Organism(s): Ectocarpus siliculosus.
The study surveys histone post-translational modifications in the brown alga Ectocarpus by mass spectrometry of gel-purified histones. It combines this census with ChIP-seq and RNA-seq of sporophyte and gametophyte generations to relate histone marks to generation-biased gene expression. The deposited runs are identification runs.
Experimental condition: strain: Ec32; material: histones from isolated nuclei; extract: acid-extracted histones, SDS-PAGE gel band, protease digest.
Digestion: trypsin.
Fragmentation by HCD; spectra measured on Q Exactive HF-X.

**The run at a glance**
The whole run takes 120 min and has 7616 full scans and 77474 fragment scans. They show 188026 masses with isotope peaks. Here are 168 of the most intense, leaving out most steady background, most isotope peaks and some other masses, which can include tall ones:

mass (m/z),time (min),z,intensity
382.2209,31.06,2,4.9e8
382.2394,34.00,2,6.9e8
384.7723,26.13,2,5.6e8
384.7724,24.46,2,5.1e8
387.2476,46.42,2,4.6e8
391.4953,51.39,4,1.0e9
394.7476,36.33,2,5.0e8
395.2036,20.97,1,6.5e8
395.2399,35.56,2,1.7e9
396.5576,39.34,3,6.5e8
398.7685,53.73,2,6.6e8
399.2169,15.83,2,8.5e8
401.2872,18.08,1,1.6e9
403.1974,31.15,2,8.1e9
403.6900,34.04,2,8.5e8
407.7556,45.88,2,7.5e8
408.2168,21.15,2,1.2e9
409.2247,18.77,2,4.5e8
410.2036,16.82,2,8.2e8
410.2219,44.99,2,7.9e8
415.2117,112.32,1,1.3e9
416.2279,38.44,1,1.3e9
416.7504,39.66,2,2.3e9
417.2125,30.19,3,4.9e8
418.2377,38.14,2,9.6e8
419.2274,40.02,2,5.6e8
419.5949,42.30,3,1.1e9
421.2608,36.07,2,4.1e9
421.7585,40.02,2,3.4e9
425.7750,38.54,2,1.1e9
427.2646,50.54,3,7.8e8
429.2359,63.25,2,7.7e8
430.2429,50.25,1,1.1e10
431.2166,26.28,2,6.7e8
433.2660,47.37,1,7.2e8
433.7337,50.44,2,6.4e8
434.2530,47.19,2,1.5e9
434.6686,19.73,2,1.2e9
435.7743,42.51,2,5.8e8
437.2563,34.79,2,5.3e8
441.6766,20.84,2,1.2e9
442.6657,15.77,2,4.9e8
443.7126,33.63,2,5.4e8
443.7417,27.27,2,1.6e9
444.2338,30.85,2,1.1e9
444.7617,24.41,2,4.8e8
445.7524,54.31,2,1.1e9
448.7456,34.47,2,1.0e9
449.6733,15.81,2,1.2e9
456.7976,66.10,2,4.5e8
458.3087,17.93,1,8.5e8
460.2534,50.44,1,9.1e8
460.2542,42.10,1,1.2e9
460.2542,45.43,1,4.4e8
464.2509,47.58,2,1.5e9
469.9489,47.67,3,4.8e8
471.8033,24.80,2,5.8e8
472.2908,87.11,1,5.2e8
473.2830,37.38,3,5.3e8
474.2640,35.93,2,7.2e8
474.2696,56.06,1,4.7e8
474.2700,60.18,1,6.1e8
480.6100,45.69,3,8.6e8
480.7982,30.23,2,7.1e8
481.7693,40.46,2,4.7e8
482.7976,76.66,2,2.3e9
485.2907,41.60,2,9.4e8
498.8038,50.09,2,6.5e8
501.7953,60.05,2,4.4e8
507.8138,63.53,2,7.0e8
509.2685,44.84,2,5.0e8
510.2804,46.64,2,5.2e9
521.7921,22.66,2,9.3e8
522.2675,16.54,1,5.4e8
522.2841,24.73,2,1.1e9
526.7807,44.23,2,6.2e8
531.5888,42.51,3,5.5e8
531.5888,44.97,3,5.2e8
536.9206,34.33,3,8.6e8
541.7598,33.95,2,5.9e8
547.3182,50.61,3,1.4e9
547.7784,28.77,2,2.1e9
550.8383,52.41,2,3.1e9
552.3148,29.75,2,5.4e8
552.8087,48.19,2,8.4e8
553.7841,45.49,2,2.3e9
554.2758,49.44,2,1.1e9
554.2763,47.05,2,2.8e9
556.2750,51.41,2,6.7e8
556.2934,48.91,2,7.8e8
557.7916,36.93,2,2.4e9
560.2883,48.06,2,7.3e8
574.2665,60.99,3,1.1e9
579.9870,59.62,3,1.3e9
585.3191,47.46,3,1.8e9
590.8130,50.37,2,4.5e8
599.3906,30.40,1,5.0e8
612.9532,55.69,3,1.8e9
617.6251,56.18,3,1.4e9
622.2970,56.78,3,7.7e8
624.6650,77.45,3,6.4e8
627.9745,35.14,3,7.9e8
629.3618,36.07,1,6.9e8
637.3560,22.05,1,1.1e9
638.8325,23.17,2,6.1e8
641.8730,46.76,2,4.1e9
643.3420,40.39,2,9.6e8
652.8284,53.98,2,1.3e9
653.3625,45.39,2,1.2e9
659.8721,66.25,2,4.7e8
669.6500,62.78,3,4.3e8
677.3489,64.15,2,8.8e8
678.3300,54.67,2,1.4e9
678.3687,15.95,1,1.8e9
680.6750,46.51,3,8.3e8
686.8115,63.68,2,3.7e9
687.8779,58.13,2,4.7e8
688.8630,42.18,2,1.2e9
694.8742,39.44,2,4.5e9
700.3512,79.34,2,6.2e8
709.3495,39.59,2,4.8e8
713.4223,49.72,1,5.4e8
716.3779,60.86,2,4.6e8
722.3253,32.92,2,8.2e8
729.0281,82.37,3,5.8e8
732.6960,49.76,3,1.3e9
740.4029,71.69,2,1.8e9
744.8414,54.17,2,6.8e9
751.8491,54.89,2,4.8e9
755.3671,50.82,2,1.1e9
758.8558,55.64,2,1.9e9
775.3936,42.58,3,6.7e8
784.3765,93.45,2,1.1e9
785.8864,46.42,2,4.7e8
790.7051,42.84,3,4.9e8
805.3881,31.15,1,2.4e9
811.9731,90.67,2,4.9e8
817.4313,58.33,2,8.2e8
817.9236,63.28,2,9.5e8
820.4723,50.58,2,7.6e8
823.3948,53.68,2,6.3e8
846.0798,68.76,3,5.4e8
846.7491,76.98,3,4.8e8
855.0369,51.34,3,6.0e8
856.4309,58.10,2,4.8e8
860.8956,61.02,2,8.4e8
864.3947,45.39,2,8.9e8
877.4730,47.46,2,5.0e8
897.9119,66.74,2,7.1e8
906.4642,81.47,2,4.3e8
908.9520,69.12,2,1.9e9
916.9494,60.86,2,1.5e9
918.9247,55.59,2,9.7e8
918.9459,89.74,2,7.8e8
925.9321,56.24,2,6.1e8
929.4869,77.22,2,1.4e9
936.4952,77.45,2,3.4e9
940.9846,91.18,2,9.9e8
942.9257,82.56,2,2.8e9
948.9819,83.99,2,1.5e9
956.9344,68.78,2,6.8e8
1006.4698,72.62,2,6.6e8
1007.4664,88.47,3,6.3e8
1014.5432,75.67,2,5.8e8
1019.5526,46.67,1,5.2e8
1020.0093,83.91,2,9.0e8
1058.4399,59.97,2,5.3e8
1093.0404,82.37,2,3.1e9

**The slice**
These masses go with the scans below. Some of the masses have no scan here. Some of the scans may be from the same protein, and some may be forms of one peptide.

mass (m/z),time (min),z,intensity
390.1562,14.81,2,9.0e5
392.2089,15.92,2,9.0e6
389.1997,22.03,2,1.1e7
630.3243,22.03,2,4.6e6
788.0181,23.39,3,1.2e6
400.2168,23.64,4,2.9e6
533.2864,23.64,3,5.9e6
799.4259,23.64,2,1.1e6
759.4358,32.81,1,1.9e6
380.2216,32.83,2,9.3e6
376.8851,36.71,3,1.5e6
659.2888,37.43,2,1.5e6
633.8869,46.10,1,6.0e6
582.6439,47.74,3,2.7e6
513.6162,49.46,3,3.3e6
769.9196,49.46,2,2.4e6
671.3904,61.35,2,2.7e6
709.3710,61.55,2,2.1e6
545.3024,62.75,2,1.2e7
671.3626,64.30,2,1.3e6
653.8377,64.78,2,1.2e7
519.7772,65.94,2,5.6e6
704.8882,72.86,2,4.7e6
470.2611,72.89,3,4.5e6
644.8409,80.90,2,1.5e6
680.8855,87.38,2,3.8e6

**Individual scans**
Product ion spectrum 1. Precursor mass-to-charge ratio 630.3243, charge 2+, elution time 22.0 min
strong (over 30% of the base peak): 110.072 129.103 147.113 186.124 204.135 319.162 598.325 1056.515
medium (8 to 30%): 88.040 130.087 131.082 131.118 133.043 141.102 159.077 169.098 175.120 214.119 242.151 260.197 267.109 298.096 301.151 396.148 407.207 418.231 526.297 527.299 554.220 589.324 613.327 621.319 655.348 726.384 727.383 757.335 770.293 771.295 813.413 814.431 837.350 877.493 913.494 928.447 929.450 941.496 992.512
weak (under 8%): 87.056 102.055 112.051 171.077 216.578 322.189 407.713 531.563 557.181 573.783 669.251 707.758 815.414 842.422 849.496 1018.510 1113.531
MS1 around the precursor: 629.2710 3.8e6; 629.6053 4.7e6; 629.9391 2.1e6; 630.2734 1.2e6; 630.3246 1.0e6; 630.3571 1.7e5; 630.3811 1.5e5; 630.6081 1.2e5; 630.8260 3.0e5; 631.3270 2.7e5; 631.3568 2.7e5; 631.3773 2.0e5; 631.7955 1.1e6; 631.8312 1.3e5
Possible identities: no peptide assigned

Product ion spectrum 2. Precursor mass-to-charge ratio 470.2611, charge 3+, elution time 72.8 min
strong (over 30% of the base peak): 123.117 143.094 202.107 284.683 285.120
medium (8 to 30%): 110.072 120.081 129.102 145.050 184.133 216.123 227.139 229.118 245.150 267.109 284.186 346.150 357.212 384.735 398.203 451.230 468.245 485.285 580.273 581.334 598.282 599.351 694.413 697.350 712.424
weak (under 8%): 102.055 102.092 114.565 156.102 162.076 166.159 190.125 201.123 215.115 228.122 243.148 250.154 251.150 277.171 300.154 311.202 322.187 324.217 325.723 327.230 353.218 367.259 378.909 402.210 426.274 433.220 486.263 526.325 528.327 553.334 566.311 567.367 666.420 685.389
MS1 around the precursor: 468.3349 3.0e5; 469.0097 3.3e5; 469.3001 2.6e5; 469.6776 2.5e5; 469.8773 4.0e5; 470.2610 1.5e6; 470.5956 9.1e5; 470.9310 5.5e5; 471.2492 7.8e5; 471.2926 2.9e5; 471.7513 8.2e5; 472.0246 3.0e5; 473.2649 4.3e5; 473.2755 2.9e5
Possible identities:
1. ELKDILVEAIHE (99%)
Annotated peaks: 102.055 (a1+); 110.072 (immonium H); 267.109 (y2-H2O+); 285.120 (y2+); 300.154 (internal-VEA); 322.187 (internal-AIH); 353.218 (b3-H2O+); 357.212 (internal-LKD); 398.203 (y3+); 451.230 (y4-H2O+); 468.245 (b4-H2O+); 486.263 (b4+); 580.273 (y5-H2O+); 581.334 (b5-H2O+); 598.282 (y5+); 694.413 (b6-H2O+); 697.350 (y6+); 712.424 (b6+)

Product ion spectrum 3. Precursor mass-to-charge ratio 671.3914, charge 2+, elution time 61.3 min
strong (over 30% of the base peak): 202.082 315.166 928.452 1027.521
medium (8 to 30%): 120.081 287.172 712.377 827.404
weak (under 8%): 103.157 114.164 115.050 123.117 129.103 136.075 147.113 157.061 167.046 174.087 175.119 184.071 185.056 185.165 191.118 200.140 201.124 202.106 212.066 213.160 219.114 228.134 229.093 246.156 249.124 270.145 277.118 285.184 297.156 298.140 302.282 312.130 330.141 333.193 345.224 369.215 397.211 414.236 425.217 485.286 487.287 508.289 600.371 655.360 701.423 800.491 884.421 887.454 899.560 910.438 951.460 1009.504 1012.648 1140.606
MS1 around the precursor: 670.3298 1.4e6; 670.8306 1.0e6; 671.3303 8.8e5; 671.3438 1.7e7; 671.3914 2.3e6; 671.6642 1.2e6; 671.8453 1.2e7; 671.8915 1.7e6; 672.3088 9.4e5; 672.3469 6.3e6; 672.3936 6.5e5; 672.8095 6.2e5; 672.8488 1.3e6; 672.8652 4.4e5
Possible identities:
1. NNTLVVTLPGSVK (90%)
Annotated peaks: 129.103 (y1-H2O+); 147.113 (y1+); 212.066 (b2-NH3+); 229.093 (b2+); 312.130 (b3-H2O+); 330.141 (b3+); 425.217 (b4-H2O+); 487.287 (y5+); 600.371 (y6+); 701.423 (y7+); 800.491 (y8+); 899.560 (y9+); 1012.648 (y10+)

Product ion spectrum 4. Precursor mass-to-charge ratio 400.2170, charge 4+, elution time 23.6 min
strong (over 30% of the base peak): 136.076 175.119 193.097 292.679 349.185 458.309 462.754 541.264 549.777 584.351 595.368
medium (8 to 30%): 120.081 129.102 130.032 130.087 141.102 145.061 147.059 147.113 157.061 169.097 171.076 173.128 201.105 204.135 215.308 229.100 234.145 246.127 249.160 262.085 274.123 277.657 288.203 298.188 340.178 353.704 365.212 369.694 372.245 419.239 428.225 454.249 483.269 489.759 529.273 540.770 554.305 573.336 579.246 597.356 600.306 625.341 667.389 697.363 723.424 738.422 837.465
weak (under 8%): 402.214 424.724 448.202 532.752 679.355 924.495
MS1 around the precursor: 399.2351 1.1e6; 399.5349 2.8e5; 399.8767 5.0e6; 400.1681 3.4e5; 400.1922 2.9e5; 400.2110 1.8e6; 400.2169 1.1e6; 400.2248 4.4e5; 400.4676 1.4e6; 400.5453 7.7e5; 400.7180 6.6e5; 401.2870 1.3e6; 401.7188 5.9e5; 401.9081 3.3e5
Possible identities:
1. YIGRPTAAAPATGHSK (90%)
Annotated peaks: 129.102 (y1-H2O+); 130.087 (y1-NH3+); 136.076 (immonium Y); 147.113 (y1+); 234.145 (y2+); 249.160 (a2+); 340.178 (y7-H2O++); 349.185 (y7++); 428.225 (y4+); 529.273 (y5+); 600.306 (y6+); 679.355 (y7-H2O+); 697.363 (y7+)

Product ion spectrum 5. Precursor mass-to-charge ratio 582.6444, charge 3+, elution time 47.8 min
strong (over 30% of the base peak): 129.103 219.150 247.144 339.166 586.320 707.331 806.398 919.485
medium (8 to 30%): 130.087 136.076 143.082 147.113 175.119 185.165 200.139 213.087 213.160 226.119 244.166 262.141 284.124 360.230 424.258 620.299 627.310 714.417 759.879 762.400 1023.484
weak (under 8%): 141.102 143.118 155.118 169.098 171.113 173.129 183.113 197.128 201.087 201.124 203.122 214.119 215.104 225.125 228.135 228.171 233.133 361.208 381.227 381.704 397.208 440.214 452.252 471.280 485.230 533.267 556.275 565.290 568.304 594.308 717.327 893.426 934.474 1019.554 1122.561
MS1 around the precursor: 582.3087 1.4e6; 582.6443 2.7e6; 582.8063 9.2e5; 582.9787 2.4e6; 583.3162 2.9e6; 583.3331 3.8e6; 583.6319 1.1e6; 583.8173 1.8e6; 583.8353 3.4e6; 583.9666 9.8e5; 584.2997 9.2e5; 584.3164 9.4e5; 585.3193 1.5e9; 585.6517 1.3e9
Possible identities:
1. AAAEAAAAIAATPATATSSK at M+1 (90%)
Annotated peaks: 129.103 (y1-H2O+); 130.087 (y1-NH3+); 143.082 (b2+); 147.113 (y1+); 214.119 (b3+); 381.704 (y8++); 556.275 (b7+); 586.320 (y13-H2O++); 594.308 (y6+); 627.310 (b8+); 762.400 (y8+)

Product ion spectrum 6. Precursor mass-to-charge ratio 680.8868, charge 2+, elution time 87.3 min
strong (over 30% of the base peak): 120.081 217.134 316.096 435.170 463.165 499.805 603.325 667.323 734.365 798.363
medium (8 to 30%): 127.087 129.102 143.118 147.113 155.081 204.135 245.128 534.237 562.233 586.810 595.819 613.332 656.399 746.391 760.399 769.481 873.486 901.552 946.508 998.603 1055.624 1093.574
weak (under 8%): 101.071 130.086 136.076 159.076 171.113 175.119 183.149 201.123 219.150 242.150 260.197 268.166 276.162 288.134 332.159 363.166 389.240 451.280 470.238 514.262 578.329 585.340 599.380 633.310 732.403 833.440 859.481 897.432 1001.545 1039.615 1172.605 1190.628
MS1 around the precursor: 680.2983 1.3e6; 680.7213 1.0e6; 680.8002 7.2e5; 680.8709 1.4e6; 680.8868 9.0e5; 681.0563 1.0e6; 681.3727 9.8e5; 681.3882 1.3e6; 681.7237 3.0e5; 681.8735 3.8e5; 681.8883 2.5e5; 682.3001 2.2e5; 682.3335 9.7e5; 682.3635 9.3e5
Possible identities:
1. ASFGPPLINFLGK (99%)
Annotated peaks: 120.081 (immonium F); 129.102 (y1-H2O+); 130.086 (y1-NH3+); 147.113 (y1+); 159.076 (b2+); 204.135 (y2+); 288.134 (b3-H2O+); 363.166 (b4+); 451.280 (y8++); 499.805 (y9++); 578.329 (y5+); 585.340 (internal-PLINF); 901.552 (y8+); 998.603 (y9+); 1055.624 (y10+)
Looks chimeric with: REDLVFLQNGVLGPLLEK [z=3] - 389.240 (y3+); 514.262 (b4+); 599.380 (y5+); 613.332 (b5+); 656.399 (y6+); 760.399 (b6+); 769.481 (y7+); 873.486 (b7+); 1001.545 (b8+); 1039.615 (y10+); 1172.605 (b10+)

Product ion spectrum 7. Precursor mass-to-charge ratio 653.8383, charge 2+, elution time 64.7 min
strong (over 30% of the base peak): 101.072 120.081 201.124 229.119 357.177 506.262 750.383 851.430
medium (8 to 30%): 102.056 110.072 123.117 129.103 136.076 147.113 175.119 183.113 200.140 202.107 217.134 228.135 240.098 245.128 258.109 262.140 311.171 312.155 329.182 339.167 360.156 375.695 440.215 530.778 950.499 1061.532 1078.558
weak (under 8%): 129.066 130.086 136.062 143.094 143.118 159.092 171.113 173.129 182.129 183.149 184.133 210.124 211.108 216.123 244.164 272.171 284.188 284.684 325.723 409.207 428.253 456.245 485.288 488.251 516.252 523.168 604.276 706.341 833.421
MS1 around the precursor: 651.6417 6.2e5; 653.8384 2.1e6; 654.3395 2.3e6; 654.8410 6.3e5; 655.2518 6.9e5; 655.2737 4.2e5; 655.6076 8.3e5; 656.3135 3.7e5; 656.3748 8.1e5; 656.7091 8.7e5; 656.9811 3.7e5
Possible identities:
1. VEQVTPFPFDK (99%)
Annotated peaks: 101.072 (immonium Q); 102.056 (immonium E); 120.081 (immonium F); 129.103 (y1-H2O+); 130.086 (y1-NH3+); 147.113 (y1+); 200.140 (internal-QV-CO); 201.124 (a2+); 211.108 (b2-H2O+); 217.134 (internal-PF-CO); 228.135 (internal-QV); 229.119 (b2+); 240.098 (internal-EQ-H2O); 245.128 (internal-PF); 258.109 (internal-EQ); 262.140 (y2+); 329.182 (a3+); 339.167 (b3-H2O+); 357.177 (b3+); 360.156 (internal-PFD); 375.695 (y6++); 409.207 (y3+); 428.253 (a4+); 456.245 (b4+); 488.251 (y4-H2O+); 506.262 (y4+); 530.778 (y9-H2O++); 604.276 (internal-PFPFD); 750.383 (y6+); 833.421 (y7-H2O+); 851.430 (y7+); 950.499 (y8+); 1061.532 (y9-NH3+); 1078.558 (y9+)

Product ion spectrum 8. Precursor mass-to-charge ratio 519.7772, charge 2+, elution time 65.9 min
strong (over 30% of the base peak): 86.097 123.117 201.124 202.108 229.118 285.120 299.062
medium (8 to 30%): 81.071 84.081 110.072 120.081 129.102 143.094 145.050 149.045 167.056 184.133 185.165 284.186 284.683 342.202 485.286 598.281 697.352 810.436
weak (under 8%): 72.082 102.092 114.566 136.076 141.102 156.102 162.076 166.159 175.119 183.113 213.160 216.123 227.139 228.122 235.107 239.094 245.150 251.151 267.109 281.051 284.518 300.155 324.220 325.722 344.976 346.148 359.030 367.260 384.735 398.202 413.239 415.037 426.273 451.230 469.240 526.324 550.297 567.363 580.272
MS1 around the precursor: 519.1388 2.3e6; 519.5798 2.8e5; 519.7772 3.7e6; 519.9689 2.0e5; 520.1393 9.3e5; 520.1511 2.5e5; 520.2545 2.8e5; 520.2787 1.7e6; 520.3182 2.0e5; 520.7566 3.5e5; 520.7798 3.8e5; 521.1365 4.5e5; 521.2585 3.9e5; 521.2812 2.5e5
Against scan 2, this peptide measures about 370.22 Da lighter. The peaks in common include scan 2's y2+, y3+, y5+ and y6+. Shifted by that mass: that scan's b6+ to 342.202 (b3+ here).
Possible identities:
1. DILVEAIHE (99%)
Annotated peaks: 72.082 (immonium V); 86.097 (immonium L/I); 110.072 (immonium H); 185.165 (internal-LV-CO); 201.124 (a2+); 213.160 (internal-LV); 229.118 (b2+); 251.151 (internal-IH); 267.109 (y2-H2O+); 285.120 (y2+); 300.155 (internal-VEA); 342.202 (b3+); 398.202 (y3+); 413.239 (internal-LVEA); 451.230 (y4-H2O+); 469.240 (y4+); 580.272 (y5-H2O+); 598.281 (y5+); 697.352 (y6+); 810.436 (y7+)

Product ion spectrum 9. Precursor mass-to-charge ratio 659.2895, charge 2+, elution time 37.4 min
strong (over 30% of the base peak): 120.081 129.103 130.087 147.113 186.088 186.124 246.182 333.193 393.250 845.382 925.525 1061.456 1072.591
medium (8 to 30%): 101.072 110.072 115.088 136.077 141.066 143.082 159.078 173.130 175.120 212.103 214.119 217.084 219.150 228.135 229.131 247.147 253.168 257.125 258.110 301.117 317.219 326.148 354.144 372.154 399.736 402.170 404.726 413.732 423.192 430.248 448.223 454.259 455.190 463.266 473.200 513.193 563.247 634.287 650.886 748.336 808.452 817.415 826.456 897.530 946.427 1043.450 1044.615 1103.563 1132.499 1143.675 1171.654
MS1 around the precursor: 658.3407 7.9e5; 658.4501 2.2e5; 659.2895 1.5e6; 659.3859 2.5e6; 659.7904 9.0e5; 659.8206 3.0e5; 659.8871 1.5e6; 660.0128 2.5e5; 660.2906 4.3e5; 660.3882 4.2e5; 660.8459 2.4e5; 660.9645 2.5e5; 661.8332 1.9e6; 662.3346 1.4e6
Possible identities:
1. GGAADTPNADDWK (99%)
Annotated peaks: 129.103 (y1-H2O+); 130.087 (y1-NH3+); 147.113 (y1+); 186.088 (b3+); 229.131 (a4+); 257.125 (b4+); 258.110 (internal-AAD); 301.117 (internal-NAD); 333.193 (y2+); 354.144 (b5-H2O+); 372.154 (b5+); 423.192 (y7++); 448.223 (y3+); 455.190 (b6-H2O+); 473.200 (b6+); 513.193 (internal-PNADD); 563.247 (y4+); 634.287 (y5+); 748.336 (y6+); 845.382 (y7+); 946.427 (y8+); 1043.450 (y9-H2O+); 1061.456 (y9+); 1132.499 (y10+)
Looks chimeric with: LRQINNSVFVK [z=2] - 246.182 (y2+); 393.250 (y3+); 826.456 (b7+); 925.525 (b8+); 1072.591 (b9+); 1171.654 (b10+)

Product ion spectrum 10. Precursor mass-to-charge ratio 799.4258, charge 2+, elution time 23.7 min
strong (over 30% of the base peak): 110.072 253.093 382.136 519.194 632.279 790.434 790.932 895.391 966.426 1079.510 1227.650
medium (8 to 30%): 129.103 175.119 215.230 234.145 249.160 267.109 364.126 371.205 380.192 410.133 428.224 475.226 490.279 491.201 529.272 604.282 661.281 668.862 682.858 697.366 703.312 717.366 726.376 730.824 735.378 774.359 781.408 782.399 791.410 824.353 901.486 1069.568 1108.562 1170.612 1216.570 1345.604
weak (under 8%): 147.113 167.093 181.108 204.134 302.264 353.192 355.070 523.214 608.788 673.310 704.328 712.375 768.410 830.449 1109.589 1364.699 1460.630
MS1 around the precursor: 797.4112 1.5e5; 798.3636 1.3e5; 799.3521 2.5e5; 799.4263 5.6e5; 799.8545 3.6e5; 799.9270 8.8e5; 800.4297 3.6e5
Same neutral mass as scan 4, at another charge and at about the same time. Shared peaks include scan 4's y1+, y2+, y4+, y5+ and y7+.
Possible identities:
1. YIGRPTAAAPATGHSK (99%)
Annotated peaks: 110.072 (immonium H); 129.103 (y1-H2O+); 147.113 (y1+); 234.145 (y2+); 249.160 (a2+); 353.192 (y3-H2O+); 371.205 (y3+); 428.224 (y4+); 490.279 (b4+); 529.272 (y5+); 682.858 (b14++); 697.366 (y7+); 717.366 (b15-H2O++); 726.376 (b15++); 768.410 (y8+); 790.434 (parent-H2O++); 790.932 (parent-H2O++ isotope); 830.449 (b8+); 901.486 (b9+); 1069.568 (b11+); 1108.562 (y12+); 1170.612 (b12+); 1227.650 (b13+); 1364.699 (b14+)

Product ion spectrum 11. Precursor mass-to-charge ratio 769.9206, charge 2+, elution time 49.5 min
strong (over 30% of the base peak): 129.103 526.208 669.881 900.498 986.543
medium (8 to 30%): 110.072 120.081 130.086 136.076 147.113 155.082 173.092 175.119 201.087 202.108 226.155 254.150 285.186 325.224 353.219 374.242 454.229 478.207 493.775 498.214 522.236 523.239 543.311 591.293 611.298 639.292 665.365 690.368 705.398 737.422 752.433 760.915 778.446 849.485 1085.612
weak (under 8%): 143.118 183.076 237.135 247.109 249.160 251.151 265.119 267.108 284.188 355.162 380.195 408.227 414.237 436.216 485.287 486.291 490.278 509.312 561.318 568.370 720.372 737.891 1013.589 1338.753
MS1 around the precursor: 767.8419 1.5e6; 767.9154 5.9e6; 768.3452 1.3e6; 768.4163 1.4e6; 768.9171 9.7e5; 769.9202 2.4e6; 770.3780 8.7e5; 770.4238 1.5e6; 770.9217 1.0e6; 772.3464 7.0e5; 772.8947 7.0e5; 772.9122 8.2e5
Possible identities:
1. EAPGVVHAIYQGGLK (99%)
Annotated peaks: 110.072 (immonium H); 129.103 (y1-H2O+); 130.086 (y1-NH3+); 136.076 (immonium Y); 147.113 (y1+); 155.082 (internal-PG); 173.092 (a2+); 183.076 (b2-H2O+); 201.087 (b2+); 237.135 (internal-VH); 254.150 (internal-PGV); 353.219 (internal-PGVV); 355.162 (b4+); 374.242 (y4+); 436.216 (b5-H2O+); 454.229 (b5+); 490.278 (internal-PGVVH); 493.775 (y9++); 543.311 (y10++); 561.318 (internal-PGVVHA); 665.365 (y6+); 669.881 (y13++); 705.398 (y14++); 760.915 (parent-H2O++); 778.446 (y7+); 849.485 (y8+); 986.543 (y9+); 1085.612 (y10+); 1338.753 (y13+)
Looks chimeric with: VC[Carbamidomethyl]EHIPIVLC[Carbamidomethyl]GNK [z=2] - 478.207 (y4+); 526.208 (b4+); 591.293 (y5+); 639.292 (b5+); 900.498 (y8+); 1013.589 (y9+)

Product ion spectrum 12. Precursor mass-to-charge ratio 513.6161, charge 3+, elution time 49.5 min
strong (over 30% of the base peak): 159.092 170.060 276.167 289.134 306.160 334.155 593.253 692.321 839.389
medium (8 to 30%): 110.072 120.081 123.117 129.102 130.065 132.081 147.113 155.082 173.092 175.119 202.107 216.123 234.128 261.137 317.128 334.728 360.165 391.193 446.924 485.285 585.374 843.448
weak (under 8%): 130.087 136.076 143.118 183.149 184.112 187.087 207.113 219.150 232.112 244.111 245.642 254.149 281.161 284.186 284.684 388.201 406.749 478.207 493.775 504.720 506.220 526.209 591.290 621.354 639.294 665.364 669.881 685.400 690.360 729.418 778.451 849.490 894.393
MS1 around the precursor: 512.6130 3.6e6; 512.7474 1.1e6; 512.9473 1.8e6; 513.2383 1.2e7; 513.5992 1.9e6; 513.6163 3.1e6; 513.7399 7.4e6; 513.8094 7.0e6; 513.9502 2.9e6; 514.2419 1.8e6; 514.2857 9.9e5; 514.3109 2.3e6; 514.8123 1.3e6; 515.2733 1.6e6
The same neutral mass as scan 11, in a different charge state and at about the same time. The peaks in common include scan 11's y1+, y6+, y7+, y8+, y9++ and y13++.
Possible identities:
1. EAPGVVHAIYQGGLK (90%)
Annotated peaks: 110.072 (immonium H); 129.102 (y1-H2O+); 130.087 (y1-NH3+); 136.076 (immonium Y); 147.113 (y1+); 173.092 (a2+); 446.924 (y13+++); 493.775 (y9++); 621.354 (y12++); 665.364 (y6+); 669.881 (y13++); 690.360 (b7+); 778.451 (y7+); 849.490 (y8+)
Looks chimeric with: WFVSDDTR [z=2] - 175.119 (y1+); 276.167 (y2+); 334.155 (b2+); 391.193 (y3+); 506.220 (y4+); 593.253 (y5+); 692.321 (y6+); 839.389 (y7+)

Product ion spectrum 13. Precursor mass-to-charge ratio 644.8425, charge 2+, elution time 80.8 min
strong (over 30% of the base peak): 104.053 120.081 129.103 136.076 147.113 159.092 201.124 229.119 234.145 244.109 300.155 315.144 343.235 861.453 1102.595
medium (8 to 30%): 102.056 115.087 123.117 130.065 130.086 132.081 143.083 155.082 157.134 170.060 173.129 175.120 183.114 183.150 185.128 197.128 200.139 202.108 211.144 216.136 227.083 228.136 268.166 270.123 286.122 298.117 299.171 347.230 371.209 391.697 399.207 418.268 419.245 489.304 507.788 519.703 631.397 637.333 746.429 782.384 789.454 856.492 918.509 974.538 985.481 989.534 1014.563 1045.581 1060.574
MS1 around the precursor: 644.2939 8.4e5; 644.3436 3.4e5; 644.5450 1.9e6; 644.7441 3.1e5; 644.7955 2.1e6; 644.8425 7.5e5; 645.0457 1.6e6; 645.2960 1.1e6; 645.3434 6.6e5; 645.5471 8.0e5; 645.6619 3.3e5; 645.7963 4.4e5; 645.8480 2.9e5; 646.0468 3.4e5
Possible identities:
1. DLAAEFLADPVK (99%)
Annotated peaks: 102.056 (immonium E); 120.081 (immonium F); 129.103 (y1-H2O+); 130.086 (y1-NH3+); 147.113 (y1+); 201.124 (a2+); 229.119 (b2+); 300.155 (b3+); 343.235 (y3+); 789.454 (y7+); 989.534 (y9+); 1060.574 (y10+)

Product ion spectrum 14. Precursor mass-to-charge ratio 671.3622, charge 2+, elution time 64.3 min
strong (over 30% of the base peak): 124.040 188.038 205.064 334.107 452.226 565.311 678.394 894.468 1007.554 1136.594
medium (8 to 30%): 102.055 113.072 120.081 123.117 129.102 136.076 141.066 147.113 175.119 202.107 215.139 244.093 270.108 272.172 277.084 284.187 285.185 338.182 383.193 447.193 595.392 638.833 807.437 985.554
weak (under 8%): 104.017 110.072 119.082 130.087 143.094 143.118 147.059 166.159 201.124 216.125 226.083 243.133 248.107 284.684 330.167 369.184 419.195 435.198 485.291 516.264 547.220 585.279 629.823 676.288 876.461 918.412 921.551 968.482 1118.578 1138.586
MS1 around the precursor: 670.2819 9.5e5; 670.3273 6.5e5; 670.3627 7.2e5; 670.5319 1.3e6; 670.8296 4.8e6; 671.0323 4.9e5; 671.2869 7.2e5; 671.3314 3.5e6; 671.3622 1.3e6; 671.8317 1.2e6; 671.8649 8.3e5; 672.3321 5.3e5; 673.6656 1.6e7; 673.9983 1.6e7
Possible identities:
1. ENLGSM[Oxidation]VPLLPR (55%)
Annotated peaks: 102.055 (a1+); 175.119 (y1+); 226.083 (b2-H2O+); 244.093 (b2+); 272.172 (y2+); 595.392 (y5+); 921.551 (y9-CH4SO+); 985.554 (y9+)
Looks chimeric with: GM[Oxidation]ELSELINYR [z=2] - 205.064 (b2+); 334.107 (b3+); 338.182 (y2+); 447.193 (b4+); 452.226 (y3+); 565.311 (y4+); 678.394 (y5+); 807.437 (y6+); 894.468 (y7+); 1007.554 (y8+); 1136.594 (y9+)

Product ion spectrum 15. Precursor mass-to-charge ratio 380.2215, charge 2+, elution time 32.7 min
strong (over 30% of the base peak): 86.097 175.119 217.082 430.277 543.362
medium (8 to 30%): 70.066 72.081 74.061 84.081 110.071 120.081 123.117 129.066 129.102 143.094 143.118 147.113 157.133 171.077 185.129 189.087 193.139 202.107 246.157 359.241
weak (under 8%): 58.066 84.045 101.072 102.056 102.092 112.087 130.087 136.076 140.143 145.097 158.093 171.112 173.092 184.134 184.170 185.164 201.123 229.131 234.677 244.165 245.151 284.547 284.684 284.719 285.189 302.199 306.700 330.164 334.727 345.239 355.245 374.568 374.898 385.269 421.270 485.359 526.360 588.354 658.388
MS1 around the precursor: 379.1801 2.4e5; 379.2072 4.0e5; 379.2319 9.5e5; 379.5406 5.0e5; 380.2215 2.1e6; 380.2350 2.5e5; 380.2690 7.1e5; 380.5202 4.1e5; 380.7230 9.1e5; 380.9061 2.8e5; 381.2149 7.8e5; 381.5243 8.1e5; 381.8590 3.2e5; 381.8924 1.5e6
Possible identities:
1. TDIAIAR (95%)
Annotated peaks: 74.061 (a1+); 86.097 (immonium L/I); 112.087 (immonium R-NH3); 157.133 (internal-IA-CO); 158.093 (y1-NH3+); 175.119 (y1+); 185.129 (internal-IA); 189.087 (a2+); 217.082 (b2+); 229.131 (y2-NH3+); 246.157 (y2+); 330.164 (b3+); 359.241 (y3+); 430.277 (y4+); 543.362 (y5+); 658.388 (y6+)

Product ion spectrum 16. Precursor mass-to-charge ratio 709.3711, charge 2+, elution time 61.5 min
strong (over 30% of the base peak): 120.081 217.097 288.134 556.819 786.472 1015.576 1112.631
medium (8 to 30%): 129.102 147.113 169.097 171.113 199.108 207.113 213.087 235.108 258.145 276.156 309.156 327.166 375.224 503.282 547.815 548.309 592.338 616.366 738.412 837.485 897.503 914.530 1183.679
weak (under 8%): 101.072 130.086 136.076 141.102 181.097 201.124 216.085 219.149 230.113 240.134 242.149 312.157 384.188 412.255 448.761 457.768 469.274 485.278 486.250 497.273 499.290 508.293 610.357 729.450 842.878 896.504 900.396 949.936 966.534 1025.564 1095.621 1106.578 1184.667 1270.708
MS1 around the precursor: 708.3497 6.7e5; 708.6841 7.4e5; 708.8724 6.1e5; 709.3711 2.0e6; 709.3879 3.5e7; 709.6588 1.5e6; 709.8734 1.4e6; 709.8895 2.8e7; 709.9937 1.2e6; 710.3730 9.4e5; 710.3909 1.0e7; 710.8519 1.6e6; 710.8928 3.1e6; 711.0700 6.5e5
Possible identities:
1. TPSAM[Oxidation]QGRLRER (55%)
Annotated peaks: 101.072 (immonium Q); 171.113 (a2+); 181.097 (b2-H2O+); 199.108 (b2+); 258.145 (a3+); 448.761 (y7-H2O++); 457.768 (y7++); 729.450 (y5+); 786.472 (y6+); 897.503 (y7-NH3+); 914.530 (y7+)

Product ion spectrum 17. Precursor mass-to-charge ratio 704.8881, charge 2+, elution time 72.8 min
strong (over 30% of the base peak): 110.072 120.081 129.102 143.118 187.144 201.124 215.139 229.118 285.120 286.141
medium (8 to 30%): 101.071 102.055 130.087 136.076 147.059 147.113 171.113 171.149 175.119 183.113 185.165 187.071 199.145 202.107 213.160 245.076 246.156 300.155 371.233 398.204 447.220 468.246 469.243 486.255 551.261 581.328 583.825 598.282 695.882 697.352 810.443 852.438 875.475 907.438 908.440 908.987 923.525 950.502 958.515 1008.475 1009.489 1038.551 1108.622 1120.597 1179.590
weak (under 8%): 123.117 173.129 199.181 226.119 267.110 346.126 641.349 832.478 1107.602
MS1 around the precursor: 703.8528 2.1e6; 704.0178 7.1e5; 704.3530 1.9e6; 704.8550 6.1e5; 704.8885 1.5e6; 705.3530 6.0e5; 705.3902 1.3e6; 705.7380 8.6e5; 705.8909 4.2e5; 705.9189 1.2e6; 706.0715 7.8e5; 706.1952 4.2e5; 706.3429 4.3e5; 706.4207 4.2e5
Same neutral mass as scan 2, at another charge and at about the same time. The peaks in common include scan 2's b4+, y2+, y3+, y5+ and y6+.
Possible identities:
1. ELKDILVEAIHE (99%)
Annotated peaks: 102.055 (a1+); 110.072 (immonium H); 215.139 (a2+); 267.110 (y2-H2O+); 285.120 (y2+); 300.155 (internal-VEA); 371.233 (b3+); 398.204 (y3+); 468.246 (b4-H2O+); 469.243 (y4+); 486.255 (b4+); 581.328 (b5-H2O+); 583.825 (y10++); 598.282 (y5+); 695.882 (parent-H2O++); 697.352 (y6+); 810.443 (y7+); 923.525 (y8+); 1038.551 (y9+)

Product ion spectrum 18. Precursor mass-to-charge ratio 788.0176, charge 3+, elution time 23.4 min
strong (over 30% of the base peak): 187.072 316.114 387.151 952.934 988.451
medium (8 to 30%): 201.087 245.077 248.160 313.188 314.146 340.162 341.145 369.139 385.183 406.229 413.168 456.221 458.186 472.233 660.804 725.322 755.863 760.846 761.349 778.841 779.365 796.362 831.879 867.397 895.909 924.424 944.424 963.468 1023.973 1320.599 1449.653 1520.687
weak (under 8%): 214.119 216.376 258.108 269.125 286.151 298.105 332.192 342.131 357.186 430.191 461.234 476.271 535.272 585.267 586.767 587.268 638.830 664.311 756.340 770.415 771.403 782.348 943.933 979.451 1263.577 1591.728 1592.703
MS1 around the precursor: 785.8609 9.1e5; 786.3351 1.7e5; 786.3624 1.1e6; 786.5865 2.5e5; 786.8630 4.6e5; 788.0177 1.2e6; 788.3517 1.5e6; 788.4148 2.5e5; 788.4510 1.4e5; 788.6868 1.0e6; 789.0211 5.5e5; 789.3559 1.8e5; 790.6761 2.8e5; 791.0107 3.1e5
Possible identities:
1. ADEAAGGGAAAAEGGNEGNKEESATK (99%)
Annotated peaks: 187.072 (b2+); 201.087 (internal-EA); 214.119 (internal-AAA); 245.077 (internal-DE); 248.160 (y2+); 258.108 (internal-AEG); 298.105 (b3-H2O+); 316.114 (b3+); 369.139 (b4-H2O+); 387.151 (b4+); 406.229 (y4+); 430.191 (a5+); 458.186 (b5+); 535.272 (y5+); 660.804 (y13++); 664.311 (y6+); 725.322 (y14++); 760.846 (y15++); 761.349 (y15++ isotope); 782.348 (parent-NH3+++); 796.362 (y16++); 831.879 (y17++); 867.397 (y18++); 895.909 (y19++); 924.424 (y20++); 943.933 (y21-H2O++); 944.424 (y21-NH3++); 952.934 (y21++); 963.468 (y9+); 979.451 (y22-H2O++); 988.451 (y22++); 1023.973 (y23++); 1263.577 (y12+); 1320.599 (y13+); 1449.653 (y14+); 1520.687 (y15+); 1591.728 (y16+)

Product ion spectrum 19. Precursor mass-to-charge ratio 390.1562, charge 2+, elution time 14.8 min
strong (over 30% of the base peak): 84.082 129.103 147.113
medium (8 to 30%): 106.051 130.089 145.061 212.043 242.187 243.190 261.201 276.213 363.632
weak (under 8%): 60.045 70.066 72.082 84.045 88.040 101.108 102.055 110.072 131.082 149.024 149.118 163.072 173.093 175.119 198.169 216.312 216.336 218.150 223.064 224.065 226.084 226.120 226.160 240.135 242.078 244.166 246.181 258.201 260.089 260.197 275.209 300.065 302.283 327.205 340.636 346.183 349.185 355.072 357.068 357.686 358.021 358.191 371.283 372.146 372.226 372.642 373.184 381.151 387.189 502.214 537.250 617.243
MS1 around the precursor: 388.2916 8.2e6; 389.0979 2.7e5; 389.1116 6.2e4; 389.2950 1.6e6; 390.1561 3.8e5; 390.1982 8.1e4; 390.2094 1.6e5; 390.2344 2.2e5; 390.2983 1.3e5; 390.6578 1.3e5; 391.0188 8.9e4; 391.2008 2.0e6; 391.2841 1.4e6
Possible identities: not identified

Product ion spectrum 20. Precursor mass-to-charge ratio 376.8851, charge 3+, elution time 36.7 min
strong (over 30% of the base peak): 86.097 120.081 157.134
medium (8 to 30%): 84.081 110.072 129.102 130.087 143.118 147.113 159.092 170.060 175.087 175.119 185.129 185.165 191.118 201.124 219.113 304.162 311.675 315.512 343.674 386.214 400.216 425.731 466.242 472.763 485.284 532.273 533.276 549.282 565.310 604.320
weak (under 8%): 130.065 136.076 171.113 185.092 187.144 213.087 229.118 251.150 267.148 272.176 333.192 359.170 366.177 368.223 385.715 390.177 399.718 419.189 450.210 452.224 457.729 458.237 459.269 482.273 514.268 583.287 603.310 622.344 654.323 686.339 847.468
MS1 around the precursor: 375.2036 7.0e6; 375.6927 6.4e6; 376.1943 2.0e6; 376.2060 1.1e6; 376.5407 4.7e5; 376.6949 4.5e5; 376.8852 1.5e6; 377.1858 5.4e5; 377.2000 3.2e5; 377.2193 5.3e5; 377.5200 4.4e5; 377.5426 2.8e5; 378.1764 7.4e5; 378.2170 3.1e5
Possible identities:
1. AIPDKPNFVK (90%)
Annotated peaks: 84.081 (immonium K-NH3); 86.097 (immonium L/I); 120.081 (immonium F); 129.102 (y1-H2O+); 130.087 (y1-NH3+); 147.113 (y1+); 157.134 (a2+); 185.129 (b2+); 315.512 (y8+++); 359.170 (internal-PNF); 458.237 (internal-PNFV); 472.763 (y8++); 847.468 (y7+)

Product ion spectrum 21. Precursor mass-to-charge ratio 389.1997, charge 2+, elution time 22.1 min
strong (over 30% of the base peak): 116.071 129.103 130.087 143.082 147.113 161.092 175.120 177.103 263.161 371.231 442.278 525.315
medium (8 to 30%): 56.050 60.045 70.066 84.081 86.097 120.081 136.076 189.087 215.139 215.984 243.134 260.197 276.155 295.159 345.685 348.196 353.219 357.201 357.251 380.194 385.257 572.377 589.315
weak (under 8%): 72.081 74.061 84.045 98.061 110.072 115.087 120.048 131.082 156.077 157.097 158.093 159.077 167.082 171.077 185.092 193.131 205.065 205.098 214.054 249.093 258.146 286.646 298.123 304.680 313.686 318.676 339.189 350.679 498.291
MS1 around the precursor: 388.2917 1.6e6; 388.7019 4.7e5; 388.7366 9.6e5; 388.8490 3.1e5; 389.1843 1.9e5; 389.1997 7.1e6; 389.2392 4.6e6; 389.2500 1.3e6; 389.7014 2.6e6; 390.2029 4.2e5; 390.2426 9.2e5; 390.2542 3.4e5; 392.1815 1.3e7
Possible identities: no confident match

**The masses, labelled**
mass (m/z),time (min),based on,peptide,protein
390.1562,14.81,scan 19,not assigned,-
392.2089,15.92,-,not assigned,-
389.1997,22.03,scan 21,not assigned,-
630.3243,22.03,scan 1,not assigned,-
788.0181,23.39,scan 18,ADEAAGGGAAAAEGGNEGNKEESATK,RNA helicase (D8LEE8)
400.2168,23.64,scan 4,YIGRPTAAAPATGHSK,OGDC
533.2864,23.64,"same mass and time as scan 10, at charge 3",YIGRPTAAAPATGHSK,OGDC
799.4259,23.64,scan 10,YIGRPTAAAPATGHSK,OGDC
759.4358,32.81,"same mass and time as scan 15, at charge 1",TDIAIAR,OGDC
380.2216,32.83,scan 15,TDIAIAR,OGDC
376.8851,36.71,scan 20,AIPDKPNFVK,Plastid lipid-associated protein/fibrillin conserved domain-containing protein (D7G781)
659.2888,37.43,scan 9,GGAADTPNADDWK,Plastid lipid-associated protein/fibrillin conserved domain-containing protein (D7G781)
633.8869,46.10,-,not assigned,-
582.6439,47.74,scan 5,AAAEAAAAIAATPATATSSK at M+1,RNA helicase (D8LEE8)
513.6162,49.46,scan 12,EAPGVVHAIYQGGLK,MoaB/Mog domain-containing protein (D8LBK7)
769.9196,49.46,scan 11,EAPGVVHAIYQGGLK,MoaB/Mog domain-containing protein (D8LBK7)
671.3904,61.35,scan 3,NNTLVVTLPGSVK,MoaB/Mog domain-containing protein (D8LBK7)
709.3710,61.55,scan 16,TPSAM[Oxidation]QGRLRER (uncertain),"MoaB/Mog domain-containing protein (D8LBK7), if the peptide is right"
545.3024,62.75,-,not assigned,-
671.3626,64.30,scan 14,ENLGSM[Oxidation]VPLLPR (uncertain),"MoaB/Mog domain-containing protein (D8LBK7), if the peptide is right"
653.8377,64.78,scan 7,VEQVTPFPFDK,OGDC
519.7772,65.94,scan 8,DILVEAIHE,OGDC
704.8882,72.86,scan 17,ELKDILVEAIHE,OGDC
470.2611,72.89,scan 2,ELKDILVEAIHE,OGDC
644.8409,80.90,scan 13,DLAAEFLADPVK,RNA helicase (D8LEE8)
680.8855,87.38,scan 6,ASFGPPLINFLGK,Plastid lipid-associated protein/fibrillin conserved domain-containing protein (D7G781)

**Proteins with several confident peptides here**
- Scans 2, 4, 7, 8, 10, 15 and 17: 5 peptides of Oxoglutarate dehydrogenase E1 subunit, C-terminal (OGDC, D7FKZ1). These scans cover residues 17-34, 83-98 and 103-114 of its 114 residues.
- Scans 3, 11 and 12: 2 peptides of MoaB/Mog domain-containing protein (Esi_0000_0519, D8LBK7). These scans cover residues 621-635 and 651-663 of its 688 residues. Scans 14 and 16 may belong here too.
- Scans 5, 13 and 18: 3 peptides of RNA helicase (Esi_0013_0199, D8LEE8). These scans cover residues 31-50, 58-83 and 362-373 of its 584 residues.
- Scans 6, 9 and 20: 3 peptides of Plastid lipid-associated protein/fibrillin conserved domain-containing protein (Esi_0008_0246, D7G781). These scans cover residues 191-213 and 253-265 of its 327 residues.